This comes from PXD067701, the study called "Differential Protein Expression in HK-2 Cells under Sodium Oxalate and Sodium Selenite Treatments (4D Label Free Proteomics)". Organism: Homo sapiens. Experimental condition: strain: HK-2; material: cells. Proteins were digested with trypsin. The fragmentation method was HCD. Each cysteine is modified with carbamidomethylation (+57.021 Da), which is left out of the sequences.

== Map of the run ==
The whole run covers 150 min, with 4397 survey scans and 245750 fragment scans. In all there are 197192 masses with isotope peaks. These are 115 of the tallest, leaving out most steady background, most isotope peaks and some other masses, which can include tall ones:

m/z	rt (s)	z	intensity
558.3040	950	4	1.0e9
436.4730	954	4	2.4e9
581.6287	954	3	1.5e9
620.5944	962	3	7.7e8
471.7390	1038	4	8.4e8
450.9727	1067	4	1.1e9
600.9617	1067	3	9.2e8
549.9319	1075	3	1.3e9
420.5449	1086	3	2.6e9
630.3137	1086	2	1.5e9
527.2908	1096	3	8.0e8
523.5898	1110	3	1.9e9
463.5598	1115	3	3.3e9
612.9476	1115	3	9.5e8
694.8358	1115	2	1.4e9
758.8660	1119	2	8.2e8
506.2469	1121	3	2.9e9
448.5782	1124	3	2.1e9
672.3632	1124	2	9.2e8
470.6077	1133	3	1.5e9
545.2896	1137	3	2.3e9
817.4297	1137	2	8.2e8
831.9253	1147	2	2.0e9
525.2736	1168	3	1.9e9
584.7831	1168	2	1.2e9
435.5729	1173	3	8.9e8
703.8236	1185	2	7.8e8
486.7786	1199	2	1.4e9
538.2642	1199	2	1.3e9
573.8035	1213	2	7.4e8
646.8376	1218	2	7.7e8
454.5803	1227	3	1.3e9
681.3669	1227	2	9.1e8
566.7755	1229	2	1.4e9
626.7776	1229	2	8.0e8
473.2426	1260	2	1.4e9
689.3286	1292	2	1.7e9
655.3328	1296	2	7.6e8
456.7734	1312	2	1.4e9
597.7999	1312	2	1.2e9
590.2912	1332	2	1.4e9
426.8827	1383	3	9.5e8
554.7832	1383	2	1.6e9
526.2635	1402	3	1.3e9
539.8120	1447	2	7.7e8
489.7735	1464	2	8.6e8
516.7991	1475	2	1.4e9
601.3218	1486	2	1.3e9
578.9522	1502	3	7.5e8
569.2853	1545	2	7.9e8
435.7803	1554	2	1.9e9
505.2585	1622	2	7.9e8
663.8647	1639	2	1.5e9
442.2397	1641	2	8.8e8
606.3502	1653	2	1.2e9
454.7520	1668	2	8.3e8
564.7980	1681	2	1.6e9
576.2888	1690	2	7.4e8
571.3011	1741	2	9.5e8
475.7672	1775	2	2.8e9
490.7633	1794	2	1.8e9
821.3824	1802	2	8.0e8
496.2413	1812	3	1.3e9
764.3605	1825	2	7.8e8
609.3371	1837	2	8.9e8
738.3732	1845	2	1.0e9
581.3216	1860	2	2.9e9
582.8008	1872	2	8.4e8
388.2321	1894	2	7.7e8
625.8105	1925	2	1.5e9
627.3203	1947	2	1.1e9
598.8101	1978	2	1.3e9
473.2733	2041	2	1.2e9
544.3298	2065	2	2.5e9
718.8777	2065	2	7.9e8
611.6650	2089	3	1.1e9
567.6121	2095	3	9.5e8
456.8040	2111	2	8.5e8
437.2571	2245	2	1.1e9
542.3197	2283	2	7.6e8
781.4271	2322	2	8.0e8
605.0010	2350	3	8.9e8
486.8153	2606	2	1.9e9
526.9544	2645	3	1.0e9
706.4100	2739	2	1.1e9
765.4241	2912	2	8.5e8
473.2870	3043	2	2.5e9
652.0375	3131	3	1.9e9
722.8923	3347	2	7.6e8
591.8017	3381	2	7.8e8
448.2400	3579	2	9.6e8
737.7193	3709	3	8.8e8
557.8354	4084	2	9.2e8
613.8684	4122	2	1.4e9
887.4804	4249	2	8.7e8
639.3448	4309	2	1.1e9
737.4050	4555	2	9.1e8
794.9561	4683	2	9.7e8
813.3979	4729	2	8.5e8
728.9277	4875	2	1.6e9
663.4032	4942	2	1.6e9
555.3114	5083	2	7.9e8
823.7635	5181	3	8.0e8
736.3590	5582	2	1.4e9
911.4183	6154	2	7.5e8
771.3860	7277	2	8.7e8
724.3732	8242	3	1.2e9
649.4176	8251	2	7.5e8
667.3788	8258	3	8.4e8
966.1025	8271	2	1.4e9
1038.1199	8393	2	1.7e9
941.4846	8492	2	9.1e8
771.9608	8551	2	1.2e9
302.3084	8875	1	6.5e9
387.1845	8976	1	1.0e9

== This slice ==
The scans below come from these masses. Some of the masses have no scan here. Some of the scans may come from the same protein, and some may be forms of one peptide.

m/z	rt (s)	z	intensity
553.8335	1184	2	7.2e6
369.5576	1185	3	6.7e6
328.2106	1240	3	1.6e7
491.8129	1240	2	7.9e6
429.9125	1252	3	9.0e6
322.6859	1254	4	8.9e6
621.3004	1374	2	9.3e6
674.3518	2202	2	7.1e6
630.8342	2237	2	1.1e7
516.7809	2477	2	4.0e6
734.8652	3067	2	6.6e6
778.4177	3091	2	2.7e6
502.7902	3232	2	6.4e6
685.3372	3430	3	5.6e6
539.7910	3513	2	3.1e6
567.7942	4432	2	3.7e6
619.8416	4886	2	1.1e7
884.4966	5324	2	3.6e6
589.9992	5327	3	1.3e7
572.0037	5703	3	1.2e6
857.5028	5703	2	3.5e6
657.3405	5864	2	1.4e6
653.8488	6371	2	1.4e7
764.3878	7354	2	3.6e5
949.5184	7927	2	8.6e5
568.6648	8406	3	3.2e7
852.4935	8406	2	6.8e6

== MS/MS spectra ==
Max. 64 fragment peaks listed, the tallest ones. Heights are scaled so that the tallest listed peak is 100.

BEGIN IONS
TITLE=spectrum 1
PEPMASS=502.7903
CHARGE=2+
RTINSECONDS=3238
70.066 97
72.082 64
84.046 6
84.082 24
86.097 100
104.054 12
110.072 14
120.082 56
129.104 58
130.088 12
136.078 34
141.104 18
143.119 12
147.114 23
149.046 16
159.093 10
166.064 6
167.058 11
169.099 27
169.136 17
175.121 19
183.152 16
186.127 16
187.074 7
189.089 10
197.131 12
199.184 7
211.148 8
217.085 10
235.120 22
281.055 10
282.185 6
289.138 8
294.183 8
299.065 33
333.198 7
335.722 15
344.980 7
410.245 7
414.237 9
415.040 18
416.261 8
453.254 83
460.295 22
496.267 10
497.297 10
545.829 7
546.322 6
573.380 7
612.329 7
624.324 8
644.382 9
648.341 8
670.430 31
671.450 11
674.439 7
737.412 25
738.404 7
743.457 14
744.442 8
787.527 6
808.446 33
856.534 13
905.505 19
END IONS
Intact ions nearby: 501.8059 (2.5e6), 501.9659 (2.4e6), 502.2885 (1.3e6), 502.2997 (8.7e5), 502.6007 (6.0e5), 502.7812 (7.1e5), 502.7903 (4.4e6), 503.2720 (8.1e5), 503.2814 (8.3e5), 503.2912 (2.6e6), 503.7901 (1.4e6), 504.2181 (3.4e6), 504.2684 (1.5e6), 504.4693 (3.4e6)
Explained peaks: 147.114 is y1 +K; 294.183 is y2 +F; 496.267 is y4 +MA; 624.324 is y5 +Q; 737.412 is y6 +L; 808.446 is y7 +A; 905.505 is y8 +P; 453.254 is y8^2; 197.131 is b2 +VP; 129.104 is y1-H2O; 130.088 is y1-NH3; 169.136 is a2; 141.104 is internal PA-CO; 169.099 is internal PA; 282.185 is internal PAL; 410.245 is internal PALQ; 70.066 is immonium P; 72.082 is immonium V; 84.046 is immonium Q-NH3; 84.082 is immonium K-NH3; 86.097 is immonium L/I; 104.054 is immonium M; 120.082 is immonium F
Matches: {"VPALQMAFK": "very strong, 99%"}
From: DNA-dependent protein kinase catalytic subunit (PRKDC, P78527)

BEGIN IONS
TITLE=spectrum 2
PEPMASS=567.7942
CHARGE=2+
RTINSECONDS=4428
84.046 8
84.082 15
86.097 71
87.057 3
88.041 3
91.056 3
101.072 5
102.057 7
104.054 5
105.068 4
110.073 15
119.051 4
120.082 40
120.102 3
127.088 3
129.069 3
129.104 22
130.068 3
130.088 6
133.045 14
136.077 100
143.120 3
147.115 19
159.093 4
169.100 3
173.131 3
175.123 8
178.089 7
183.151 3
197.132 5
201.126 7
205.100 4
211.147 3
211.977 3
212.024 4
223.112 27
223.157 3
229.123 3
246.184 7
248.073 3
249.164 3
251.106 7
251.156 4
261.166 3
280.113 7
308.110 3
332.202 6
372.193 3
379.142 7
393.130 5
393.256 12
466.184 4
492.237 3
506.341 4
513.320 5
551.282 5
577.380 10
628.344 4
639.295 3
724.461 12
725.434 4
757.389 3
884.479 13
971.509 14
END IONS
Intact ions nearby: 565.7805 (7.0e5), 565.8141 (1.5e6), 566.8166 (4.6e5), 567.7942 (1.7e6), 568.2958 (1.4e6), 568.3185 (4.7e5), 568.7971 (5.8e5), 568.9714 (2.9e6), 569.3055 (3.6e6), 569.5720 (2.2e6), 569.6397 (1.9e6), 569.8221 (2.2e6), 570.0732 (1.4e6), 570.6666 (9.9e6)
Explained peaks: 147.115 is y1 +K; 246.184 is y2 +V; 393.256 is y3 +F; 506.341 is y4 +L; 577.380 is y5 +A; 884.479 is y7 +CF; 971.509 is y8 +S; 251.106 is b2 +YS; 129.104 is y1-H2O; 130.088 is y1-NH3; 393.130 is b3-H2O; 223.112 is a2; 248.073 is internal SC; 261.166 is internal LF; 280.113 is internal CF-CO; 308.110 is internal CF; 332.202 is internal FAL; 466.184 is internal SCFA; 492.237 is internal CFAL; 84.082 is immonium K-NH3; 86.097 is immonium L/I; 120.082 is immonium F; 133.045 is immonium C(cam); 136.077 is immonium Y
Matches: {"YSCFALFVK": "very strong, 99%"}
From: DNA-dependent protein kinase catalytic subunit (PRKDC, P78527)

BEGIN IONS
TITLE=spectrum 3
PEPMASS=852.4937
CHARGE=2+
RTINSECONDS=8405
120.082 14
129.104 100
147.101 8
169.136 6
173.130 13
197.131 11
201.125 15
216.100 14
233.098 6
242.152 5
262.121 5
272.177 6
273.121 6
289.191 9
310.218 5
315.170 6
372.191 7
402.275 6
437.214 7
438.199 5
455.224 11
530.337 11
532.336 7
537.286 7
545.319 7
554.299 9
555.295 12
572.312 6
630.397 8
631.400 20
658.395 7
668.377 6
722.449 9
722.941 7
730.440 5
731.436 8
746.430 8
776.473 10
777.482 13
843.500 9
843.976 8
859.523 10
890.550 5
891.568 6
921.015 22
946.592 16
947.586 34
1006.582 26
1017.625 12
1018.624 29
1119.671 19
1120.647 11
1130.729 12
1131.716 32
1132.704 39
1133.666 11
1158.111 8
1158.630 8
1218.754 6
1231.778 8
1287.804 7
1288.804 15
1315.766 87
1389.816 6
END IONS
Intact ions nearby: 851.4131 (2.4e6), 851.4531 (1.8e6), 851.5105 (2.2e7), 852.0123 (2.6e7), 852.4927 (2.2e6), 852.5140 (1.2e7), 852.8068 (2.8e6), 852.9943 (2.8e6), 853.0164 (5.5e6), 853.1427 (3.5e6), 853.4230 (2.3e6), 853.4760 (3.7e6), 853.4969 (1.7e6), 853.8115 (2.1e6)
Explained peaks: 272.177 is y2 +PR; 532.336 is y4 +FL; 631.400 is y5 +V; 746.430 is y6 +D; 859.523 is y7 +L; 1006.582 is y8 +F; 1119.671 is y9 +I; 1218.754 is y10 +V; 658.395 is y11^2 +P; 722.449 is y12^2 +K; 537.286 is b9^2; 233.098 is a2; 843.976 is precursor-NH3^2; 310.218 is internal PVI; 120.082 is immonium F
Matches: {"EMKPVIFLDVFLPR": "strong, 90%"}
From: DNA-dependent protein kinase catalytic subunit (PRKDC, P78527)

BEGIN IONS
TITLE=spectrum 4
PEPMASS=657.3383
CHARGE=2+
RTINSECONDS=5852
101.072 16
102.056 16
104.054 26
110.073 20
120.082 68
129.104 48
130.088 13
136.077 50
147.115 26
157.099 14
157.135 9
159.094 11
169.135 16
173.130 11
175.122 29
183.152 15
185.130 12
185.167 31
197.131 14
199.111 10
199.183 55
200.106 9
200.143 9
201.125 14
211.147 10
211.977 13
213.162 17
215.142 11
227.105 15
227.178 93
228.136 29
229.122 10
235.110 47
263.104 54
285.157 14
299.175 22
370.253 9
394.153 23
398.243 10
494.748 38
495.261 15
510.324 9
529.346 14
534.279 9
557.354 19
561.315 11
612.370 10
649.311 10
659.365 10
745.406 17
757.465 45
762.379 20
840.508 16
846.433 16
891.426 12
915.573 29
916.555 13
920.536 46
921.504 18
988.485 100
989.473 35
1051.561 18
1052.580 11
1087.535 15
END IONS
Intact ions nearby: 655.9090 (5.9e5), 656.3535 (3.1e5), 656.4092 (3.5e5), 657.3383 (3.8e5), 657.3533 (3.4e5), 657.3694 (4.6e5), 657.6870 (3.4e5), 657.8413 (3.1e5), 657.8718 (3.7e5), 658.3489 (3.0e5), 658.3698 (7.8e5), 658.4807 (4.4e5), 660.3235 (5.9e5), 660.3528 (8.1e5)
Explained peaks: 175.122 is y1 +R; 529.346 is y4 +LIQ; 757.465 is y6 +VE; 920.536 is y7 +Y; 1051.561 is y8 +M; 263.104 is b2 +DF; 394.153 is b3 +M; 235.110 is a2; 101.072 is immonium Q; 102.056 is immonium E; 104.054 is immonium M; 120.082 is immonium F; 136.077 is immonium Y
Matches: {"DFMYVELIQR": "very strong, 98%"}
From: DNA-dependent protein kinase catalytic subunit (PRKDC, P78527)

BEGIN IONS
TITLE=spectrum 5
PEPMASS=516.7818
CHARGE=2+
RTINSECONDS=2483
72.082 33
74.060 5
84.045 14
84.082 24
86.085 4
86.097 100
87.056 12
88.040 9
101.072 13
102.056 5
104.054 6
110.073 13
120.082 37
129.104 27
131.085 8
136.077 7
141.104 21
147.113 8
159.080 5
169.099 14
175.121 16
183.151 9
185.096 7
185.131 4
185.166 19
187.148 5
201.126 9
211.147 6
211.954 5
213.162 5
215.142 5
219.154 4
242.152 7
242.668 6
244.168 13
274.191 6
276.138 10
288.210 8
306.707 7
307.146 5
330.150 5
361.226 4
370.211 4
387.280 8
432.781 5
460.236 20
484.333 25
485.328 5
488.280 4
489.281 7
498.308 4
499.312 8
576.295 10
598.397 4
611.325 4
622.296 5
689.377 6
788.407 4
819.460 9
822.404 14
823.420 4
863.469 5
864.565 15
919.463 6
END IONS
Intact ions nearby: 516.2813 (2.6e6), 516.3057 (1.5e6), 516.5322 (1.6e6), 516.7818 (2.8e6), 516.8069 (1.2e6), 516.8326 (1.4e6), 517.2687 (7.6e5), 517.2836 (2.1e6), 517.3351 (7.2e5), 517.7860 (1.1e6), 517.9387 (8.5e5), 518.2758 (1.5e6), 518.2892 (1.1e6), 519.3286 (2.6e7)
Explained peaks: 147.113 is y1 +K; 307.146 is y2 +C; 622.296 is y5 +DLS; 822.404 is y7 +SL; 919.463 is y8 +P; 460.236 is y8^2; 211.147 is b2 +LP; 129.104 is y1-H2O; 183.151 is a2; 84.082 is immonium K-NH3; 86.097 is immonium L/I; 88.040 is immonium D
Matches: {"LPSLDLSCK": "moderate, 65%"}
From: DNA-dependent protein kinase catalytic subunit (PRKDC, P78527), if the peptide is right

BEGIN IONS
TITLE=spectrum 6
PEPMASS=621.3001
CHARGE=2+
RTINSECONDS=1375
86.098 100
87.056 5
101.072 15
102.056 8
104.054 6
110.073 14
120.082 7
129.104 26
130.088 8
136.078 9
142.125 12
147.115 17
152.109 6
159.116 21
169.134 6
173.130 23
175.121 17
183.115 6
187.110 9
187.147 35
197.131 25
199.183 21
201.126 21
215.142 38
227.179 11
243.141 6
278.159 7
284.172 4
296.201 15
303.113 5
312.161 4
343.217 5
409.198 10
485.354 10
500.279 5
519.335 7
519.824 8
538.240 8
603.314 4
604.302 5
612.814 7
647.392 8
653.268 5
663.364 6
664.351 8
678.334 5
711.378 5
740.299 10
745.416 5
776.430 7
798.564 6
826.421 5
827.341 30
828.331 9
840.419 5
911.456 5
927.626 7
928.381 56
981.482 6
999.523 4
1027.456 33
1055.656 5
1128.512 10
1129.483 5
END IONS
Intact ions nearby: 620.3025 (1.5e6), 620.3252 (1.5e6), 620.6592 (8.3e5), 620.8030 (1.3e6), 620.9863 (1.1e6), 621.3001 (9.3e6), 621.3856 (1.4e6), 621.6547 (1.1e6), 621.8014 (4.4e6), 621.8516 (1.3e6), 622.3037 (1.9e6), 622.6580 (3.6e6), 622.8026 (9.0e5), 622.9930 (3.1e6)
Explained peaks: 147.115 is y1 +K; 278.159 is y2 +M; 409.198 is y3 +M; 538.240 is y4 +E; 653.268 is y5 +D; 740.299 is y6 +S; 827.341 is y7 +S; 928.381 is y8 +T; 1027.456 is y9 +V; 1128.512 is y10 +T; 215.142 is b2 +LT; 129.104 is y1-H2O; 130.088 is y1-NH3; 197.131 is b2-H2O; 296.201 is b3-H2O; 187.147 is a2; 173.130 is internal TV-CO; 183.115 is internal TV-H2O; 201.126 is internal TV; 86.098 is immonium L/I; 102.056 is immonium E; 104.054 is immonium M
Matches: {"LTVTSSDEMMK": "very strong, 99%"}
From: DNA-dependent protein kinase catalytic subunit (PRKDC, P78527)

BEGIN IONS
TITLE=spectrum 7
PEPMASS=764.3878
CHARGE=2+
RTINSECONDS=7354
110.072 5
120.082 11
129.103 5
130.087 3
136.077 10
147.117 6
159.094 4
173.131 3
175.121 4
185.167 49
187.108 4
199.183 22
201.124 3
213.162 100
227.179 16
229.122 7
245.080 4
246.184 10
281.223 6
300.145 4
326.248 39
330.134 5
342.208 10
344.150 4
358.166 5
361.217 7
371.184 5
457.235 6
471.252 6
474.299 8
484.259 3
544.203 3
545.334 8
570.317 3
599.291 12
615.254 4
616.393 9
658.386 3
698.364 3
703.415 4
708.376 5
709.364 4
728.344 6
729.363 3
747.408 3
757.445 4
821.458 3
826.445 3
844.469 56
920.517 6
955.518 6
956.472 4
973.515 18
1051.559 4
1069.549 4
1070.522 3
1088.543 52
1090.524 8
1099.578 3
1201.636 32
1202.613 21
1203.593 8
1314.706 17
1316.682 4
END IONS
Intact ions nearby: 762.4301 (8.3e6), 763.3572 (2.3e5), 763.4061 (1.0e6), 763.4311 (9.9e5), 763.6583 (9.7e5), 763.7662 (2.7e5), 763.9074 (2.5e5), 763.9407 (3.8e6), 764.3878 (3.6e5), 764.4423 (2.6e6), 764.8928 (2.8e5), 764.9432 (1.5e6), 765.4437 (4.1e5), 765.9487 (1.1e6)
Against scan 4, this peptide measures about 214.10 Da heavier. Shared peaks include that scan's y1, y7 and y8.
Explained peaks: 175.121 is y1 +R; 658.386 is y5; 757.445 is y6 +V; 920.517 is y7 +Y; 1051.559 is y8 +M; 330.134 is b3 +DVD; 698.364 is y11-NH3^2; 187.108 is a2; 120.082 is immonium F; 136.077 is immonium Y
Matches: {"DVDFMYVELIQR": "moderate, 75%", "SGRGTGRGGGGGGGGGAPR": "very weak, 10%"}
The evidence is split between these peptides.
From: DNA-dependent protein kinase catalytic subunit (PRKDC, P78527), if the peptide is right

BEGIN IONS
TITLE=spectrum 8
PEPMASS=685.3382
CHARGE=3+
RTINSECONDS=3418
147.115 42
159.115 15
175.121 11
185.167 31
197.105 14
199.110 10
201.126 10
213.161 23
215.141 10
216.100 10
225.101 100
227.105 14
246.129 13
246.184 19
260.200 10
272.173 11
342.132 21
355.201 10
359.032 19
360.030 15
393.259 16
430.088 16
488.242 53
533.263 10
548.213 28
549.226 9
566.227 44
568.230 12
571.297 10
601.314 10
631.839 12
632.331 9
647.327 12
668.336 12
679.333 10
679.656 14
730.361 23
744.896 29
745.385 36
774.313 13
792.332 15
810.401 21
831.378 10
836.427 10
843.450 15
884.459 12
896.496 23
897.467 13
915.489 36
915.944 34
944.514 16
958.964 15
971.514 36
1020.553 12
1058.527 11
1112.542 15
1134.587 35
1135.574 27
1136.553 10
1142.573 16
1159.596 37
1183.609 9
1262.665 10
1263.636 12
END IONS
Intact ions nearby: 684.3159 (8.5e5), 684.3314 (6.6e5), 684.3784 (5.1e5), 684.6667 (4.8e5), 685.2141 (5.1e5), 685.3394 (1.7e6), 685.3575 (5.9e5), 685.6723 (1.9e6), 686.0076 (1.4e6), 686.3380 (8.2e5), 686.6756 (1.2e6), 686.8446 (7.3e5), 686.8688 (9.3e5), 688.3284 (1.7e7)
Against scan 2, this peptide measures about 919.42 Da heavier. Recurring here: scan 2's y1, y2, y3 and y8.
Explained peaks: 147.115 is y1 +K; 246.184 is y2 +V; 393.259 is y3 +F; 971.514 is y8; 1134.587 is y9 +Y; 1262.665 is y10 +K; 631.839 is y10^2; 744.896 is y12^2 +PE; 958.964 is y16^2; 225.101 is b2 +HS; 566.227 is b5 +PED; 792.332 is b7 +PE; 831.378 is b14^2; 548.213 is b5-H2O; 774.313 is b7-H2O; 197.105 is a2; 679.333 is precursor-H2O^3; 679.656 is precursor-NH3^3; 342.132 is internal PED; 355.201 is internal PEK; 568.230 is internal PEDPE
Matches: {"HSPEDPEKYSCFALFVK": "very strong, 99%"}
From: DNA-dependent protein kinase catalytic subunit (PRKDC, P78527)

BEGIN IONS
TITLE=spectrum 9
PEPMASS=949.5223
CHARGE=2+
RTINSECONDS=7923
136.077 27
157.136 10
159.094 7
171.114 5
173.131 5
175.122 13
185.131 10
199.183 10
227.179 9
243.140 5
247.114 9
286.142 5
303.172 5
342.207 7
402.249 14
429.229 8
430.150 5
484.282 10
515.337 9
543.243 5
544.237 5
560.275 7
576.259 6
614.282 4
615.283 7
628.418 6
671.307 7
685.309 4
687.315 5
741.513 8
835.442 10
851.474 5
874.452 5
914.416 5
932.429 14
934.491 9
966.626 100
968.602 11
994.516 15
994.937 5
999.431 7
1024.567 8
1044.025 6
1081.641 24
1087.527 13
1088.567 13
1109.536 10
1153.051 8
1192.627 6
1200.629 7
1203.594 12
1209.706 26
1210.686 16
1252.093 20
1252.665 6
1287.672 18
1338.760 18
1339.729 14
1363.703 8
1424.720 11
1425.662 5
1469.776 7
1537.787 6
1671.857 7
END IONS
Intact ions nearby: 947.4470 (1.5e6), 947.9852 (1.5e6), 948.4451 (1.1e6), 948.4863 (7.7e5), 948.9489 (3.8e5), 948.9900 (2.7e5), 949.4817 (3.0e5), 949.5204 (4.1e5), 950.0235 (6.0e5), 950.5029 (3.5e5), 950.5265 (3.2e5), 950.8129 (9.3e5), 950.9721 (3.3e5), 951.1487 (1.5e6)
Explained peaks: 175.122 is y1 +R; 402.249 is y4 +GAV; 515.337 is y5 +L; 628.418 is y6 +L; 741.513 is y7 +L; 966.626 is y10 +PGA; 1081.641 is y11 +D; 1209.706 is y12 +Q; 1338.760 is y13 +E; 1469.776 is y14 +M; 1671.857 is y16 +DS; 227.179 is b2 +LL; 342.207 is b3 +D; 429.229 is b4 +S; 560.275 is b5 +M; 932.429 is b8 +EQD; 671.307 is b6-H2O; 914.416 is b8-H2O; 199.183 is a2
Matches: {"LLDSMEQDPGALLLGAVR": "very strong, 99%"}
From: Vacuolar fusion protein MON1 homolog B (MON1B, Q7L1V2)

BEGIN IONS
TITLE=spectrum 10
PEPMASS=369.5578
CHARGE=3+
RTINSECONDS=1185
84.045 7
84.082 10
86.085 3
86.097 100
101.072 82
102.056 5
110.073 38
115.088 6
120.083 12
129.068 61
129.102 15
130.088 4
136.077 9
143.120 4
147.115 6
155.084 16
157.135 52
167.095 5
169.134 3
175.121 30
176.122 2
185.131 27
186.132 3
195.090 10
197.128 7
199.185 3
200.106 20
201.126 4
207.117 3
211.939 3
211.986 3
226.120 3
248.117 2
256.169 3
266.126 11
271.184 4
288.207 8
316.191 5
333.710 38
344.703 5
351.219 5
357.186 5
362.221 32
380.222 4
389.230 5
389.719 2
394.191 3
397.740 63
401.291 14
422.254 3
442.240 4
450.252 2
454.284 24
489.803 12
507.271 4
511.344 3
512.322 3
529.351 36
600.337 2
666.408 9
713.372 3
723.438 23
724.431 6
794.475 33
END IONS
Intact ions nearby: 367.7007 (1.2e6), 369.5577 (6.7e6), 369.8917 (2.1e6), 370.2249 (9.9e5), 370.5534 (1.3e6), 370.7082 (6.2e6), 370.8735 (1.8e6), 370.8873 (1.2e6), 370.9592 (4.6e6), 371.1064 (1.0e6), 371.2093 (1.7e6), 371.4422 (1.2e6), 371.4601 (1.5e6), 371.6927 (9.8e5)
Explained peaks: 175.121 is y1 +R; 288.207 is y2 +I; 401.291 is y3 +L; 529.351 is y4 +Q; 666.408 is y5 +H; 333.710 is y5^2; 723.438 is y6 +G; 362.221 is y6^2; 794.475 is y7 +A; 397.740 is y7^2; 454.284 is y8^2 +L; 489.803 is y9^2 +A; 129.068 is b2 +GA; 200.106 is b3 +A; 271.184 is y2-NH3; 511.344 is y4-H2O; 512.322 is y4-NH3; 389.230 is y7-NH3^2; 101.072 is a2; 157.135 is internal AL-CO; 167.095 is internal GH-CO; 185.131 is internal AL; 195.090 is internal GH; 256.169 is internal AAL; 266.126 is internal HQ; 394.191 is internal AGHQ; 84.045 is immonium Q-NH3; 86.097 is immonium L/I; 110.073 is immonium H; 186.132 is internal AL+i
Matches: {"GAALAGHQLIR": "very strong, 99%"}
From: DNA-dependent protein kinase catalytic subunit (PRKDC, P78527)

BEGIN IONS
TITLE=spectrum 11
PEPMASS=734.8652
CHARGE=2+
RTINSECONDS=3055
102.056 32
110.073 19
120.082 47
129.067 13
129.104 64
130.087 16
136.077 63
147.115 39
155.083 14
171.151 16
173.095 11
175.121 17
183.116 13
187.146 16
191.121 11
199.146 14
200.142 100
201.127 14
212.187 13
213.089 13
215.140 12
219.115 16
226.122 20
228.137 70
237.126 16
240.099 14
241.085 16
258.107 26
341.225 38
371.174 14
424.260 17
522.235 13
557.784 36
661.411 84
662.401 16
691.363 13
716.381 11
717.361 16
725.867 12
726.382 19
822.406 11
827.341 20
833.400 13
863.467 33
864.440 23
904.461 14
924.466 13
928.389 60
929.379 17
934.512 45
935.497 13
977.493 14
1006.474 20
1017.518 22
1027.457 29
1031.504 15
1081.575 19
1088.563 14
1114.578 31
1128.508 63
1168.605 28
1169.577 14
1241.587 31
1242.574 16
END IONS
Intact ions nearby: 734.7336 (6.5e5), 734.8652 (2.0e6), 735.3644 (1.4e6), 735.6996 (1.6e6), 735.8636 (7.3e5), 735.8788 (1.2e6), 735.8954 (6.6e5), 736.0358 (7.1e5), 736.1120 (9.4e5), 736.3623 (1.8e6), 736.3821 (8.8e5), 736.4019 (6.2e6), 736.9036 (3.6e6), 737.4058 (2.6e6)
Compared with scan 6, this peptide measures about 227.13 Da heavier. The peaks in common include scan 6's y1, y7, y8, y9 and y10.
Explained peaks: 147.115 is y1 +K; 827.341 is y7; 928.389 is y8 +T; 1027.457 is y9 +V; 1128.508 is y10 +T; 1241.587 is y11 +L; 228.137 is b2 +NL; 341.225 is b3 +L; 129.104 is y1-H2O; 130.087 is y1-NH3; 424.260 is b4-H2O; 200.142 is a2; 725.867 is precursor-H2O^2; 102.056 is immonium E
Matches: {"NLLTVTSSDEMMK": "very strong, 99%"}
From: DNA-dependent protein kinase catalytic subunit (PRKDC, P78527)

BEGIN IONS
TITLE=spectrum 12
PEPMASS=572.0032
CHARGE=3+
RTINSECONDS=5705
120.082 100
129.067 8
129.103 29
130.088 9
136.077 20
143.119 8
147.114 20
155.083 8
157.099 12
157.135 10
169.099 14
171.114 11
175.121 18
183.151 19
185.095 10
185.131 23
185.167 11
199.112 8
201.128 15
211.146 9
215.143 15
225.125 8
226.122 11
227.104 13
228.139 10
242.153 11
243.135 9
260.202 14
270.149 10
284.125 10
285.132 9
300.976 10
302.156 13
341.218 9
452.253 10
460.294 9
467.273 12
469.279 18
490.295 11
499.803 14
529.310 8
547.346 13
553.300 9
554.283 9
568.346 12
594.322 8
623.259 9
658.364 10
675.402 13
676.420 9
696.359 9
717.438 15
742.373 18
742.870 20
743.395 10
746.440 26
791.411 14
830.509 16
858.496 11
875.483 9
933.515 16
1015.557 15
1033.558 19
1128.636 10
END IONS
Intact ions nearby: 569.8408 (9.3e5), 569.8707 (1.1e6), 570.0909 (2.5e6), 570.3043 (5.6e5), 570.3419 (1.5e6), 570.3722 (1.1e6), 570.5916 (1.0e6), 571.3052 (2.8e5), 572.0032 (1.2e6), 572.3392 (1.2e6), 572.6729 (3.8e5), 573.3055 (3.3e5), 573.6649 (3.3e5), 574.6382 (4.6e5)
Explained peaks: 147.114 is y1 +K; 260.202 is y2 +L; 547.346 is y5 +SSL; 675.402 is y6 +Q; 746.440 is y7 +A; 875.483 is y8 +E; 1033.558 is y10 +GT; 157.099 is b2 +VG; 228.139 is b3 +A; 341.218 is b4 +L; 469.279 is b5 +Q; 568.346 is b6 +V; 130.088 is y1-NH3; 658.364 is y6-NH3; 1015.557 is y10-H2O; 1128.636 is y11-H2O; 452.253 is b5-NH3; 129.103 is a2; 242.153 is internal GAL
Matches: {"VGALQVLGTEAQSSLLK": "very strong, 99%"}
From: DNA-dependent protein kinase catalytic subunit (PRKDC, P78527)

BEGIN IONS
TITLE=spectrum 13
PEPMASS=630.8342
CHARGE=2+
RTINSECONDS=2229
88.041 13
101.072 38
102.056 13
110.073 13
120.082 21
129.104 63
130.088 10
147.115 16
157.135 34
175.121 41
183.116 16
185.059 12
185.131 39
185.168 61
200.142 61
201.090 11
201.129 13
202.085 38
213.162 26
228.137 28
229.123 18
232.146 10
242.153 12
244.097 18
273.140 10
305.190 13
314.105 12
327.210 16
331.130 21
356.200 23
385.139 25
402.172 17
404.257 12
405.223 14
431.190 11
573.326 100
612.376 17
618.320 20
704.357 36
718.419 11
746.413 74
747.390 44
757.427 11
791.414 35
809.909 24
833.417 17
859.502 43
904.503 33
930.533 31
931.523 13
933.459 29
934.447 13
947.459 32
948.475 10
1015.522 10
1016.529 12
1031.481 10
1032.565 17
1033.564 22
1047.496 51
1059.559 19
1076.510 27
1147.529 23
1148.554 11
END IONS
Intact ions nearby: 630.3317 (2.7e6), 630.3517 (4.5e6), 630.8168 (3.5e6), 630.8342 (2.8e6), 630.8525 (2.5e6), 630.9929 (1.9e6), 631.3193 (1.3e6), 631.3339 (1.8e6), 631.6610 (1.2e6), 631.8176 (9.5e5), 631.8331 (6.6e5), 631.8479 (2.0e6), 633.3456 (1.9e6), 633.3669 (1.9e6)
Explained peaks: 175.121 is y1 +R; 746.413 is y6; 859.502 is y7 +I; 930.533 is y8 +A; 202.085 is b2 +SN; 331.130 is b3 +E; 402.172 is b4 +A; 185.059 is b2-NH3; 314.105 is b3-NH3; 385.139 is b4-NH3; 102.056 is immonium E
Matches: {"SNEAISLEEIR": "very strong, 99%"}
From: DNA-dependent protein kinase catalytic subunit (PRKDC, P78527)

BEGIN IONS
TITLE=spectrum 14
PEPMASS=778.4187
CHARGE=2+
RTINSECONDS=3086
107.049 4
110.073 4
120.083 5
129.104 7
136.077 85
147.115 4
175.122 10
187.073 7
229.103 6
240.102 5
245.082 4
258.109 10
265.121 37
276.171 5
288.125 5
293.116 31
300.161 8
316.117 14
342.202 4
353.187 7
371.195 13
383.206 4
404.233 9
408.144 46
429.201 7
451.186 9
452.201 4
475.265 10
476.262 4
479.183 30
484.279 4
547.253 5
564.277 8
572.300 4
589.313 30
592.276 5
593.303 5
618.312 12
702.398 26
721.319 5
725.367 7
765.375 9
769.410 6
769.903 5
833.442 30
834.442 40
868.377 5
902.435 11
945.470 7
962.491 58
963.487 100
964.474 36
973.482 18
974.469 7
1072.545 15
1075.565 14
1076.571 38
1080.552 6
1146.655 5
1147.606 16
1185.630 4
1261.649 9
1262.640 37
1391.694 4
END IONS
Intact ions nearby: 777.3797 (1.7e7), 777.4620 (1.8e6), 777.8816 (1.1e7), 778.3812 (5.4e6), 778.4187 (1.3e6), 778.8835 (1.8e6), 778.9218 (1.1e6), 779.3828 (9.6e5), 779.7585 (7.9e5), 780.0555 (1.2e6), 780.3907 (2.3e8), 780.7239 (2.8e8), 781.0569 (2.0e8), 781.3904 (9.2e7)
Explained peaks: 175.122 is y1 +R; 618.312 is y5; 765.375 is y6 +F; 902.435 is y7 +H; 973.482 is y8 +A; 1072.545 is y9 +V; 1185.630 is y10 +I; 258.109 is b2 +EQ; 371.195 is b3 +L; 484.279 is b4 +I; 240.102 is b2-H2O; 353.187 is b3-H2O; 769.410 is precursor-H2O^2; 769.903 is precursor-NH3^2; 110.073 is immonium H; 120.083 is immonium F
Matches: {"EQLIVAHFPMQSR": "strong, 85%"}
From: DNA-dependent protein kinase catalytic subunit (PRKDC, P78527)

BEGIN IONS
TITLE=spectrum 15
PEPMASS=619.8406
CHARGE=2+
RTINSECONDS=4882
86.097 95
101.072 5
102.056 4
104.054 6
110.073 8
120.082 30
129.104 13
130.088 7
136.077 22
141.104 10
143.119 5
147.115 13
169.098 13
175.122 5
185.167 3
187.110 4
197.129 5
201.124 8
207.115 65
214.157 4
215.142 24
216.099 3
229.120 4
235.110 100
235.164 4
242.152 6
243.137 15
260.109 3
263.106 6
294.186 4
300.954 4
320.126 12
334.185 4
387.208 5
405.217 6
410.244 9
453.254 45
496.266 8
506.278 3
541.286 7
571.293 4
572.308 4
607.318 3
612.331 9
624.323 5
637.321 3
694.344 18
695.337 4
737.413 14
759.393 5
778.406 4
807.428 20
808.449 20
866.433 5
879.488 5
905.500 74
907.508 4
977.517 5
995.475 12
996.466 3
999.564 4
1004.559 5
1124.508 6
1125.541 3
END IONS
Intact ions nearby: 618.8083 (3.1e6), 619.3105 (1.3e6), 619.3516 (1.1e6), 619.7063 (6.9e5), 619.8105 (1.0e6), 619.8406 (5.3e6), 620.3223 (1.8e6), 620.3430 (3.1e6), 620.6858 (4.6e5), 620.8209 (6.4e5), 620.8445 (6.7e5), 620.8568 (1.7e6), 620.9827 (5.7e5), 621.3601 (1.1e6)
Against scan 1, this peptide measures about 234.10 Da heavier. Recurring here: scan 1's y1, y2, y4, y5, y6, y7, y8 and y8^2.
Explained peaks: 147.115 is y1 +K; 294.186 is y2 +F; 496.266 is y4 +MA; 624.323 is y5 +Q; 737.413 is y6 +L; 808.449 is y7 +A; 905.500 is y8 +P; 453.254 is y8^2; 1004.559 is y9 +V; 235.110 is b2 +AY; 334.185 is b3 +V; 129.104 is y1-H2O; 130.088 is y1-NH3; 207.115 is a2; 141.104 is internal PA-CO; 169.098 is internal PA; 197.129 is internal VP; 214.157 is internal LQ-CO; 242.152 is internal LQ; 260.109 is internal QM; 410.244 is internal PALQ; 541.286 is internal PALQM; 86.097 is immonium L/I; 101.072 is immonium Q; 104.054 is immonium M; 120.082 is immonium F; 136.077 is immonium Y
Matches: {"AYVPALQMAFK": "very strong, 99%"}
From: DNA-dependent protein kinase catalytic subunit (PRKDC, P78527)

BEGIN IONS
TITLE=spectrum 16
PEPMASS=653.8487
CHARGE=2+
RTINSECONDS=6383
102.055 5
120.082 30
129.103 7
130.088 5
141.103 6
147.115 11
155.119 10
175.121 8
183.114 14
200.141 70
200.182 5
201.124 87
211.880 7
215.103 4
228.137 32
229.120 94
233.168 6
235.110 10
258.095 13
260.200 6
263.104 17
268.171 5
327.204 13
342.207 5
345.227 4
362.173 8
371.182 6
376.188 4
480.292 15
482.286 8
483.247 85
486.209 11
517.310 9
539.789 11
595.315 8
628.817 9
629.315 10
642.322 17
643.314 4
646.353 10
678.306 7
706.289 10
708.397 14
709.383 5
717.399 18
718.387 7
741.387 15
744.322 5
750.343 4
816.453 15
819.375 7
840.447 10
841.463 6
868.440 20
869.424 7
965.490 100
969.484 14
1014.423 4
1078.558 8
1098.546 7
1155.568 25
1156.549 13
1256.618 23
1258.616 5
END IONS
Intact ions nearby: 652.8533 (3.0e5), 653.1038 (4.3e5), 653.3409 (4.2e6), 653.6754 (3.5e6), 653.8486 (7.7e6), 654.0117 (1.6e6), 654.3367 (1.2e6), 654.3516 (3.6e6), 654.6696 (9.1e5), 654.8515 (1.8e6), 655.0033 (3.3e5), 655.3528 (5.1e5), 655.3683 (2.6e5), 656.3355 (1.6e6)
Explained peaks: 147.115 is y1 +K; 260.200 is y2 +L; 480.292 is y4 +GY; 595.315 is y5 +D; 708.397 is y6 +L; 868.440 is y7 +C; 965.490 is y8 +P; 483.247 is y8^2; 1078.558 is y9 +L; 539.789 is y9^2; 229.120 is b2 +DI; 342.207 is b3 +L; 129.103 is y1-H2O; 130.088 is y1-NH3; 201.124 is a2; 258.095 is internal PC; 371.182 is internal LPC; 486.209 is internal PCLD
Matches: {"DILPCLDGYLK": "very strong, 99%"}
From: DNA-dependent protein kinase catalytic subunit (PRKDC, P78527)
Probably co-isolated: NLVDFLTGEEVVCHVAR (3+, m/z 653.34): 175.121 is y1; 228.137 is b2; 327.204 is b3; 345.227 is y3; 482.286 is y4; 642.322 is y5; 741.387 is y6; 1098.546 is y9; 1155.568 is y10; 1256.618 is y11

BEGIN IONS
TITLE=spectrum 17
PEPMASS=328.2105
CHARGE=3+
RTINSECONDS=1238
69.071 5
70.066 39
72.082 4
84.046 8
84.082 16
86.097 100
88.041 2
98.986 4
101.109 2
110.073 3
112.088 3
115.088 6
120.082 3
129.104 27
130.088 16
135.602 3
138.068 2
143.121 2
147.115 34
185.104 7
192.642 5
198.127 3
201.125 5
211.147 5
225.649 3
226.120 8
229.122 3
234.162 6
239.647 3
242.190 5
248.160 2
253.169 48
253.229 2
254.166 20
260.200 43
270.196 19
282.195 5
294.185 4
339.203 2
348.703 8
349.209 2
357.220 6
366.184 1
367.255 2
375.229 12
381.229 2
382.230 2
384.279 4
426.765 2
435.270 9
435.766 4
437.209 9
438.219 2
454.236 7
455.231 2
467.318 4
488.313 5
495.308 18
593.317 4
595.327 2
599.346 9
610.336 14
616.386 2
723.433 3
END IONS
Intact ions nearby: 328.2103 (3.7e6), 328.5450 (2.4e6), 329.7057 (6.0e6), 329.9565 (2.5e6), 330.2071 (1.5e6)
Explained peaks: 147.115 is y1 +K; 260.200 is y2 +L; 375.229 is y3 +D; 488.313 is y4 +I; 357.220 is y6^2 +PQ; 435.270 is y7^2 +R; 270.196 is b2 +IR; 135.602 is b2^2; 367.255 is b3 +P; 495.308 is b4 +Q; 248.160 is b4^2; 723.433 is b6 +ID; 129.104 is y1-H2O; 130.088 is y1-NH3; 242.190 is y2-H2O; 599.346 is y5-NH3; 348.703 is y6-NH3^2; 253.169 is b2-NH3; 239.647 is b4-NH3^2; 467.318 is a4; 198.127 is internal PQ-CO; 201.125 is internal ID-CO; 226.120 is internal PQ; 229.122 is internal ID; 254.166 is internal RP; 454.236 is internal PQID; 70.066 is immonium P; 84.046 is immonium Q-NH3; 84.082 is immonium K-NH3; 86.097 is immonium L/I; 88.041 is immonium D; 101.109 is immonium K; 112.088 is immonium R-NH3
Matches: {"IRPQIDLK": "very strong, 99%"}
From: DNA-dependent protein kinase catalytic subunit (PRKDC, P78527)

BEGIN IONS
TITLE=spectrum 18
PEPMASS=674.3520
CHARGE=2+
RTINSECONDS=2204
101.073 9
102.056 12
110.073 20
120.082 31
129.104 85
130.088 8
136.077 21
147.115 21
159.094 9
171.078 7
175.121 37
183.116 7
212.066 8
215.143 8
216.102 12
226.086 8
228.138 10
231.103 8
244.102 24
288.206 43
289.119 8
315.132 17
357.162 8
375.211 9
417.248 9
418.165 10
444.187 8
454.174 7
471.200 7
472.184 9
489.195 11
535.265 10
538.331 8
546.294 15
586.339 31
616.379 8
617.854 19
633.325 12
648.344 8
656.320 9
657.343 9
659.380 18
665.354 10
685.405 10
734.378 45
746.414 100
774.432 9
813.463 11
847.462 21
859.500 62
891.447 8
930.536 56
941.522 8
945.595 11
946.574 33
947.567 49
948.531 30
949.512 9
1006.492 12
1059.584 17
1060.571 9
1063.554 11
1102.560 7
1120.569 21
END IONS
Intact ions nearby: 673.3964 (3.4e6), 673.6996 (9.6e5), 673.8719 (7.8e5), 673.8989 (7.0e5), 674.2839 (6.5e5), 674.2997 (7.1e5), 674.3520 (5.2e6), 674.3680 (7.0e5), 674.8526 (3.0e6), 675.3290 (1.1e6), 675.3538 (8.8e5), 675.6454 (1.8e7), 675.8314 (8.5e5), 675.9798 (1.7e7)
Relative to scan 13, this peptide measures about 87.04 Da heavier. The peaks in common include that scan's y1, y6, y7 and y8. Moved by the same mass: scan 13's b2 to 289.119 (b3 here), b3 to 418.165 (b4 here), b4 to 489.195 (b5 here).
Explained peaks: 175.121 is y1 +R; 288.206 is y2 +I; 417.248 is y3 +E; 546.294 is y4 +E; 659.380 is y5 +L; 746.414 is y6 +S; 859.500 is y7 +I; 930.536 is y8 +A; 1059.584 is y9 +E; 289.119 is b3 +SSN; 418.165 is b4 +E; 489.195 is b5 +A; 315.132 is internal NEA; 102.056 is immonium E
Matches: {"SSNEAISLEEIR": "very strong, 99%"}
From: DNA-dependent protein kinase catalytic subunit (PRKDC, P78527)

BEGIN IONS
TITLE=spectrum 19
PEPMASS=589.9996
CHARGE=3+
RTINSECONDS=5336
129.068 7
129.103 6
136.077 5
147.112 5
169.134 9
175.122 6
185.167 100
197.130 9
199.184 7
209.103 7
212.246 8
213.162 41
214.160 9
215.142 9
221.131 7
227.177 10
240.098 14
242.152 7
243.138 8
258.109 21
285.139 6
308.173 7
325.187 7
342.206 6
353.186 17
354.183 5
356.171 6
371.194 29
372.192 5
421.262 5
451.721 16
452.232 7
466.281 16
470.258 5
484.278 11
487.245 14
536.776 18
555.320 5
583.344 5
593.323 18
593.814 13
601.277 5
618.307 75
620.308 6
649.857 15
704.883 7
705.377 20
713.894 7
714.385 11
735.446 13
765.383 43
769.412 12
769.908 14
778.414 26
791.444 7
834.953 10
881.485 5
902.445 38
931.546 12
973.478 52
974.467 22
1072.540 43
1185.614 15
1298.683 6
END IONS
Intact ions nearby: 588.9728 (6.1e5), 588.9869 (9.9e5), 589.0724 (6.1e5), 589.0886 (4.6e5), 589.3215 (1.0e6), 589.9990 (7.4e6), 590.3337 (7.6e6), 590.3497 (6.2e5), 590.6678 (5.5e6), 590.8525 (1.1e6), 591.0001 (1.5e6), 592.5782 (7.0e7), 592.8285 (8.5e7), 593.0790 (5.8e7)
Compared with scan 14, this peptide measures about 212.15 Da heavier. Recurring here: that scan's y1, y5, y6, y7, y8, y9 and y10. Moved by the same mass: that scan's b2 to 470.258 (b4 here), b3 to 583.344 (b5 here).
Explained peaks: 175.122 is y1 +R; 618.307 is y5; 765.383 is y6 +F; 902.445 is y7 +H; 451.721 is y7^2; 973.478 is y8 +A; 487.245 is y8^2; 1072.540 is y9 +V; 536.776 is y9^2; 1185.614 is y10 +I; 593.323 is y10^2; 1298.683 is y11 +L; 649.857 is y11^2; 713.894 is y12^2 +Q; 778.414 is y13^2 +E; 834.953 is y14^2 +L; 213.162 is b2 +VL; 342.206 is b3 +E; 470.258 is b4 +Q; 583.344 is b5 +L; 372.192 is y3-H2O; 601.277 is y5-NH3; 704.883 is y12-H2O^2; 705.377 is y12-NH3^2; 769.412 is y13-H2O^2; 769.908 is y13-NH3^2; 185.167 is a2; 199.184 is internal LI-CO; 215.142 is internal LE-CO; 227.177 is internal LI; 240.098 is internal EQ-H2O; 242.152 is internal QL; 243.138 is internal LE; 258.109 is internal EQ; 285.139 is internal HF; 308.173 is internal VAH; 353.186 is internal LEQ-H2O; 371.194 is internal LEQ; 421.262 is internal IVAH; 484.278 is internal LEQL
Matches: {"VLEQLIVAHFPMQSR": "very strong, 99%"}
From: DNA-dependent protein kinase catalytic subunit (PRKDC, P78527)

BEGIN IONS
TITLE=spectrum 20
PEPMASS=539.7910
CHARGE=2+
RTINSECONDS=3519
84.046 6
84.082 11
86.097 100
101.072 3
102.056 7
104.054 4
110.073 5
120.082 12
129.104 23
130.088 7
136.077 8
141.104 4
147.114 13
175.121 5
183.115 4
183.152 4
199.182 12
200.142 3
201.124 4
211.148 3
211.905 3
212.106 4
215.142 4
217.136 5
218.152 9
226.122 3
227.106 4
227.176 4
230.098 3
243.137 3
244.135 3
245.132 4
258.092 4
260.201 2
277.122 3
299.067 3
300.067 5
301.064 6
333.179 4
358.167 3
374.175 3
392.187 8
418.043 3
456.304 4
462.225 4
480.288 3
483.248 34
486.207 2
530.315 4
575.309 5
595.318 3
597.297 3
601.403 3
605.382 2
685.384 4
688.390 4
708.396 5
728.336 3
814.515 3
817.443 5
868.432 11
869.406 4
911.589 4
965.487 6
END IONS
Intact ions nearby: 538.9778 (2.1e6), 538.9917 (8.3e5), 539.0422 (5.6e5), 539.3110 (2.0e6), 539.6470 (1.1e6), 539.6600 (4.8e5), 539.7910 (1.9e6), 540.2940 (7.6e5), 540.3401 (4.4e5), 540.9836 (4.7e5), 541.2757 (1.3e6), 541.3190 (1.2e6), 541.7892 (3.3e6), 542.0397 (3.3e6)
Against scan 16, the neutral mass is about 228.12 Da lighter. Shared peaks include that scan's y1, y2, y4, y5, y6, y7, y8 and y8^2.
Explained peaks: 147.114 is y1 +K; 260.201 is y2 +L; 480.288 is y4 +GY; 595.318 is y5 +D; 708.396 is y6 +L; 868.432 is y7 +C; 965.487 is y8 +P; 483.248 is y8^2; 211.148 is b2 +LP; 129.104 is y1-H2O; 130.088 is y1-NH3; 183.152 is a2; 230.098 is internal PC-CO; 258.092 is internal PC; 486.207 is internal PCLD; 84.082 is immonium K-NH3; 86.097 is immonium L/I; 136.077 is immonium Y
Matches: {"LPCLDGYLK": "very strong, 99%"}
From: DNA-dependent protein kinase catalytic subunit (PRKDC, P78527)

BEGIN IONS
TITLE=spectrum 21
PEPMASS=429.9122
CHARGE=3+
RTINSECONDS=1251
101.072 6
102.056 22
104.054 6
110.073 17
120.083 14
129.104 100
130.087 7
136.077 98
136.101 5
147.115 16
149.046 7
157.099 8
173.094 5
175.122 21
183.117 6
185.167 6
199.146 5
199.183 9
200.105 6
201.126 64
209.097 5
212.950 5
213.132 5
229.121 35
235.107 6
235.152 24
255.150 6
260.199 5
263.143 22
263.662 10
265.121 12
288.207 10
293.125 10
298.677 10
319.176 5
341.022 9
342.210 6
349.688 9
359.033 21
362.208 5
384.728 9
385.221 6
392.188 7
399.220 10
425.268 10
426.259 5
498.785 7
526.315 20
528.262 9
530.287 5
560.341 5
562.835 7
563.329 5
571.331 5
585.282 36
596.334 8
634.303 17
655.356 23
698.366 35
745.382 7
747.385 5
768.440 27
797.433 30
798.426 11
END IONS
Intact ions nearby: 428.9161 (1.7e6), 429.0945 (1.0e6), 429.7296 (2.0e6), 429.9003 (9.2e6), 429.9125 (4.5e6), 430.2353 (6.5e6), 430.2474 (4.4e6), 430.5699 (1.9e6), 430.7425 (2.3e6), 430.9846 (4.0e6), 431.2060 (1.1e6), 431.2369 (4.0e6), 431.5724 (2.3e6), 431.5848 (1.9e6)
Explained peaks: 175.122 is y1 +R; 288.207 is y2 +L; 425.268 is y3 +H; 526.315 is y4 +T; 263.662 is y4^2; 655.356 is y5 +E; 768.440 is y6 +L; 384.728 is y6^2; 498.785 is y8^2 +DI; 562.835 is y9^2 +K; 255.150 is y4-NH3^2; 319.176 is y5-H2O^2; 745.382 is b6-NH3; 342.210 is internal DIL; 102.056 is immonium E; 110.073 is immonium H; 136.077 is immonium Y
Matches: {"YKDILETHLR": "very strong, 99%"}
From: DNA-dependent protein kinase catalytic subunit (PRKDC, P78527)

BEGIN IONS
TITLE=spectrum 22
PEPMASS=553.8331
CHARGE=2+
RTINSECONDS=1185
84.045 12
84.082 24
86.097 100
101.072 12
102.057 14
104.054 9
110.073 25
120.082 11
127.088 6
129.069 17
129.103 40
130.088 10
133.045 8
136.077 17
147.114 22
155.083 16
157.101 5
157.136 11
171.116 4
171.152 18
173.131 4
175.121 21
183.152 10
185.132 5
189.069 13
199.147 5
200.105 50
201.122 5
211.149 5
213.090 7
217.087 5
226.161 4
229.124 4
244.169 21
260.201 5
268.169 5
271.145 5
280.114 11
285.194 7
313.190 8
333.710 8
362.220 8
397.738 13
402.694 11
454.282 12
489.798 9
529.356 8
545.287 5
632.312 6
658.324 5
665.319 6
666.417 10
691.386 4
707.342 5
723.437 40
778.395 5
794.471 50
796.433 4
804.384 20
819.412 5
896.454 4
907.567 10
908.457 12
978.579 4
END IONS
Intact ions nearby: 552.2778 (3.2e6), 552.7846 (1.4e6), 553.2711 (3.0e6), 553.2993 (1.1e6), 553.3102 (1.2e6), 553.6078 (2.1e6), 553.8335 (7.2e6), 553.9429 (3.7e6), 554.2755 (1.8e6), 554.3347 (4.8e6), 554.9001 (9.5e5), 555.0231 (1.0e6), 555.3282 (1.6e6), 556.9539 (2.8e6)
Same neutral mass as scan 10, at another charge and at about the same time. Shared peaks include scan 10's y5, y5^2, y6, y6^2, y7, y7^2, y8^2 and y9^2.
Explained peaks: 175.121 is y1 +R; 529.356 is y4 +QLI; 666.417 is y5 +H; 333.710 is y5^2; 723.437 is y6 +G; 362.220 is y6^2; 794.471 is y7 +A; 397.738 is y7^2; 907.567 is y8 +L; 454.282 is y8^2; 489.798 is y9^2 +A; 129.069 is b2 +GA; 200.105 is b3 +A; 313.190 is b4 +L; 101.072 is a2; 285.194 is a4; 157.136 is internal AL-CO; 185.132 is internal AL; 84.045 is immonium Q-NH3; 86.097 is immonium L/I; 110.073 is immonium H
Matches: {"GAALAGHQLIR": "very strong, 99%"}
From: DNA-dependent protein kinase catalytic subunit (PRKDC, P78527)

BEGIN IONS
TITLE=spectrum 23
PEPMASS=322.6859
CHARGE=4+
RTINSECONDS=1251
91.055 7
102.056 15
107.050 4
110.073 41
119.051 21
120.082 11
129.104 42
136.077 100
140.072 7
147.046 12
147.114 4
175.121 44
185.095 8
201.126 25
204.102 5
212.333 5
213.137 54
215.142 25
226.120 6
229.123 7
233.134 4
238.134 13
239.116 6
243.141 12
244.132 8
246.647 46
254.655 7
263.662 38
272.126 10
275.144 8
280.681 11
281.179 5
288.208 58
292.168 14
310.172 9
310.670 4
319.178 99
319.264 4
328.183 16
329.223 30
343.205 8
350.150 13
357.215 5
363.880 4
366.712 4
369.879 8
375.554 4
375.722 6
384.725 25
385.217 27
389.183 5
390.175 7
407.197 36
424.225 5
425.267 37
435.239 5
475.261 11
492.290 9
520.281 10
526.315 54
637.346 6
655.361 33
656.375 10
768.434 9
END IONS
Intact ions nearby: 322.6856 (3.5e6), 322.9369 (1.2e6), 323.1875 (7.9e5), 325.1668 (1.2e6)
The same neutral mass as scan 21, at another charge and at about the same time. The peaks in common include that scan's y1, y2, y3, y4, y4^2, y5 and y6^2.
Explained peaks: 175.121 is y1 +R; 288.208 is y2 +L; 425.267 is y3 +H; 213.137 is y3^2; 526.315 is y4 +T; 263.662 is y4^2; 655.361 is y5 +E; 328.183 is y5^2; 384.725 is y6^2 +L; 375.554 is y9^3 +KDI; 292.168 is b2 +YK; 407.197 is b3 +D; 204.102 is b3^2; 520.281 is b4 +I; 254.655 is y4-H2O^2; 637.346 is y5-H2O; 319.178 is y5-H2O^2; 375.722 is y6-H2O^2; 275.144 is b2-NH3; 389.183 is b3-H2O; 390.175 is b3-NH3; 492.290 is a4; 201.126 is internal DI-CO; 229.123 is internal DI; 239.116 is internal TH; 244.132 is internal KD; 357.215 is internal KDI; 102.056 is immonium E; 110.073 is immonium H; 136.077 is immonium Y
Matches: {"YKDILETHLR": "very strong, 99%"}
From: DNA-dependent protein kinase catalytic subunit (PRKDC, P78527)

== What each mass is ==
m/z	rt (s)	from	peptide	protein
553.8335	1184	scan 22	GAALAGHQLIR	PRKDC
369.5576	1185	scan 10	GAALAGHQLIR	PRKDC
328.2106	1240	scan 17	IRPQIDLK	PRKDC
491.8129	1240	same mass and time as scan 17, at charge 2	IRPQIDLK	PRKDC
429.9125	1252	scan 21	YKDILETHLR	PRKDC
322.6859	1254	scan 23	YKDILETHLR	PRKDC
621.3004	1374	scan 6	LTVTSSDEMMK	PRKDC
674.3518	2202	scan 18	SSNEAISLEEIR	PRKDC
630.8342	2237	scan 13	SNEAISLEEIR	PRKDC
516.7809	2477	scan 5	LPSLDLSCK (uncertain)	PRKDC, if the peptide is right
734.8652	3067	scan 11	NLLTVTSSDEMMK	PRKDC
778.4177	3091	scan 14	EQLIVAHFPMQSR	PRKDC
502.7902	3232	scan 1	VPALQMAFK	PRKDC
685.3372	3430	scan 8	HSPEDPEKYSCFALFVK	PRKDC
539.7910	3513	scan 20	LPCLDGYLK	PRKDC
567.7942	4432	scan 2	YSCFALFVK	PRKDC
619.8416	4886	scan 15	AYVPALQMAFK	PRKDC
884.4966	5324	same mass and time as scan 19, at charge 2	VLEQLIVAHFPMQSR	PRKDC
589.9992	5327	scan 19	VLEQLIVAHFPMQSR	PRKDC
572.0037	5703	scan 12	VGALQVLGTEAQSSLLK	PRKDC
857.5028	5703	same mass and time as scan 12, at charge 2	VGALQVLGTEAQSSLLK	PRKDC
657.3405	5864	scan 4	DFMYVELIQR	PRKDC
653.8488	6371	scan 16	DILPCLDGYLK	PRKDC
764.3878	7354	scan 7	DVDFMYVELIQR (uncertain)	PRKDC, if the peptide is right
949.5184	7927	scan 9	LLDSMEQDPGALLLGAVR	MON1B
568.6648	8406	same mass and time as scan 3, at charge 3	EMKPVIFLDVFLPR	PRKDC
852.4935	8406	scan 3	EMKPVIFLDVFLPR	PRKDC

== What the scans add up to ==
- Scans 1, 2, 3, 4, 6, 8, 10, 11, 12, 13, 14, 15, 16, 17, 18, 19, 20, 21, 22 and 23: 18 peptides of DNA-dependent protein kinase catalytic subunit (PRKDC, P78527). These scans cover residues 26-36, 256-263, 382-391, 693-709, 747-757, 791-801, 841-852, 869-881, 900-913, 1276-1292, 1411-1420 and 1713-1727 of its 4128 residues. Scans 5 and 7 may belong here too.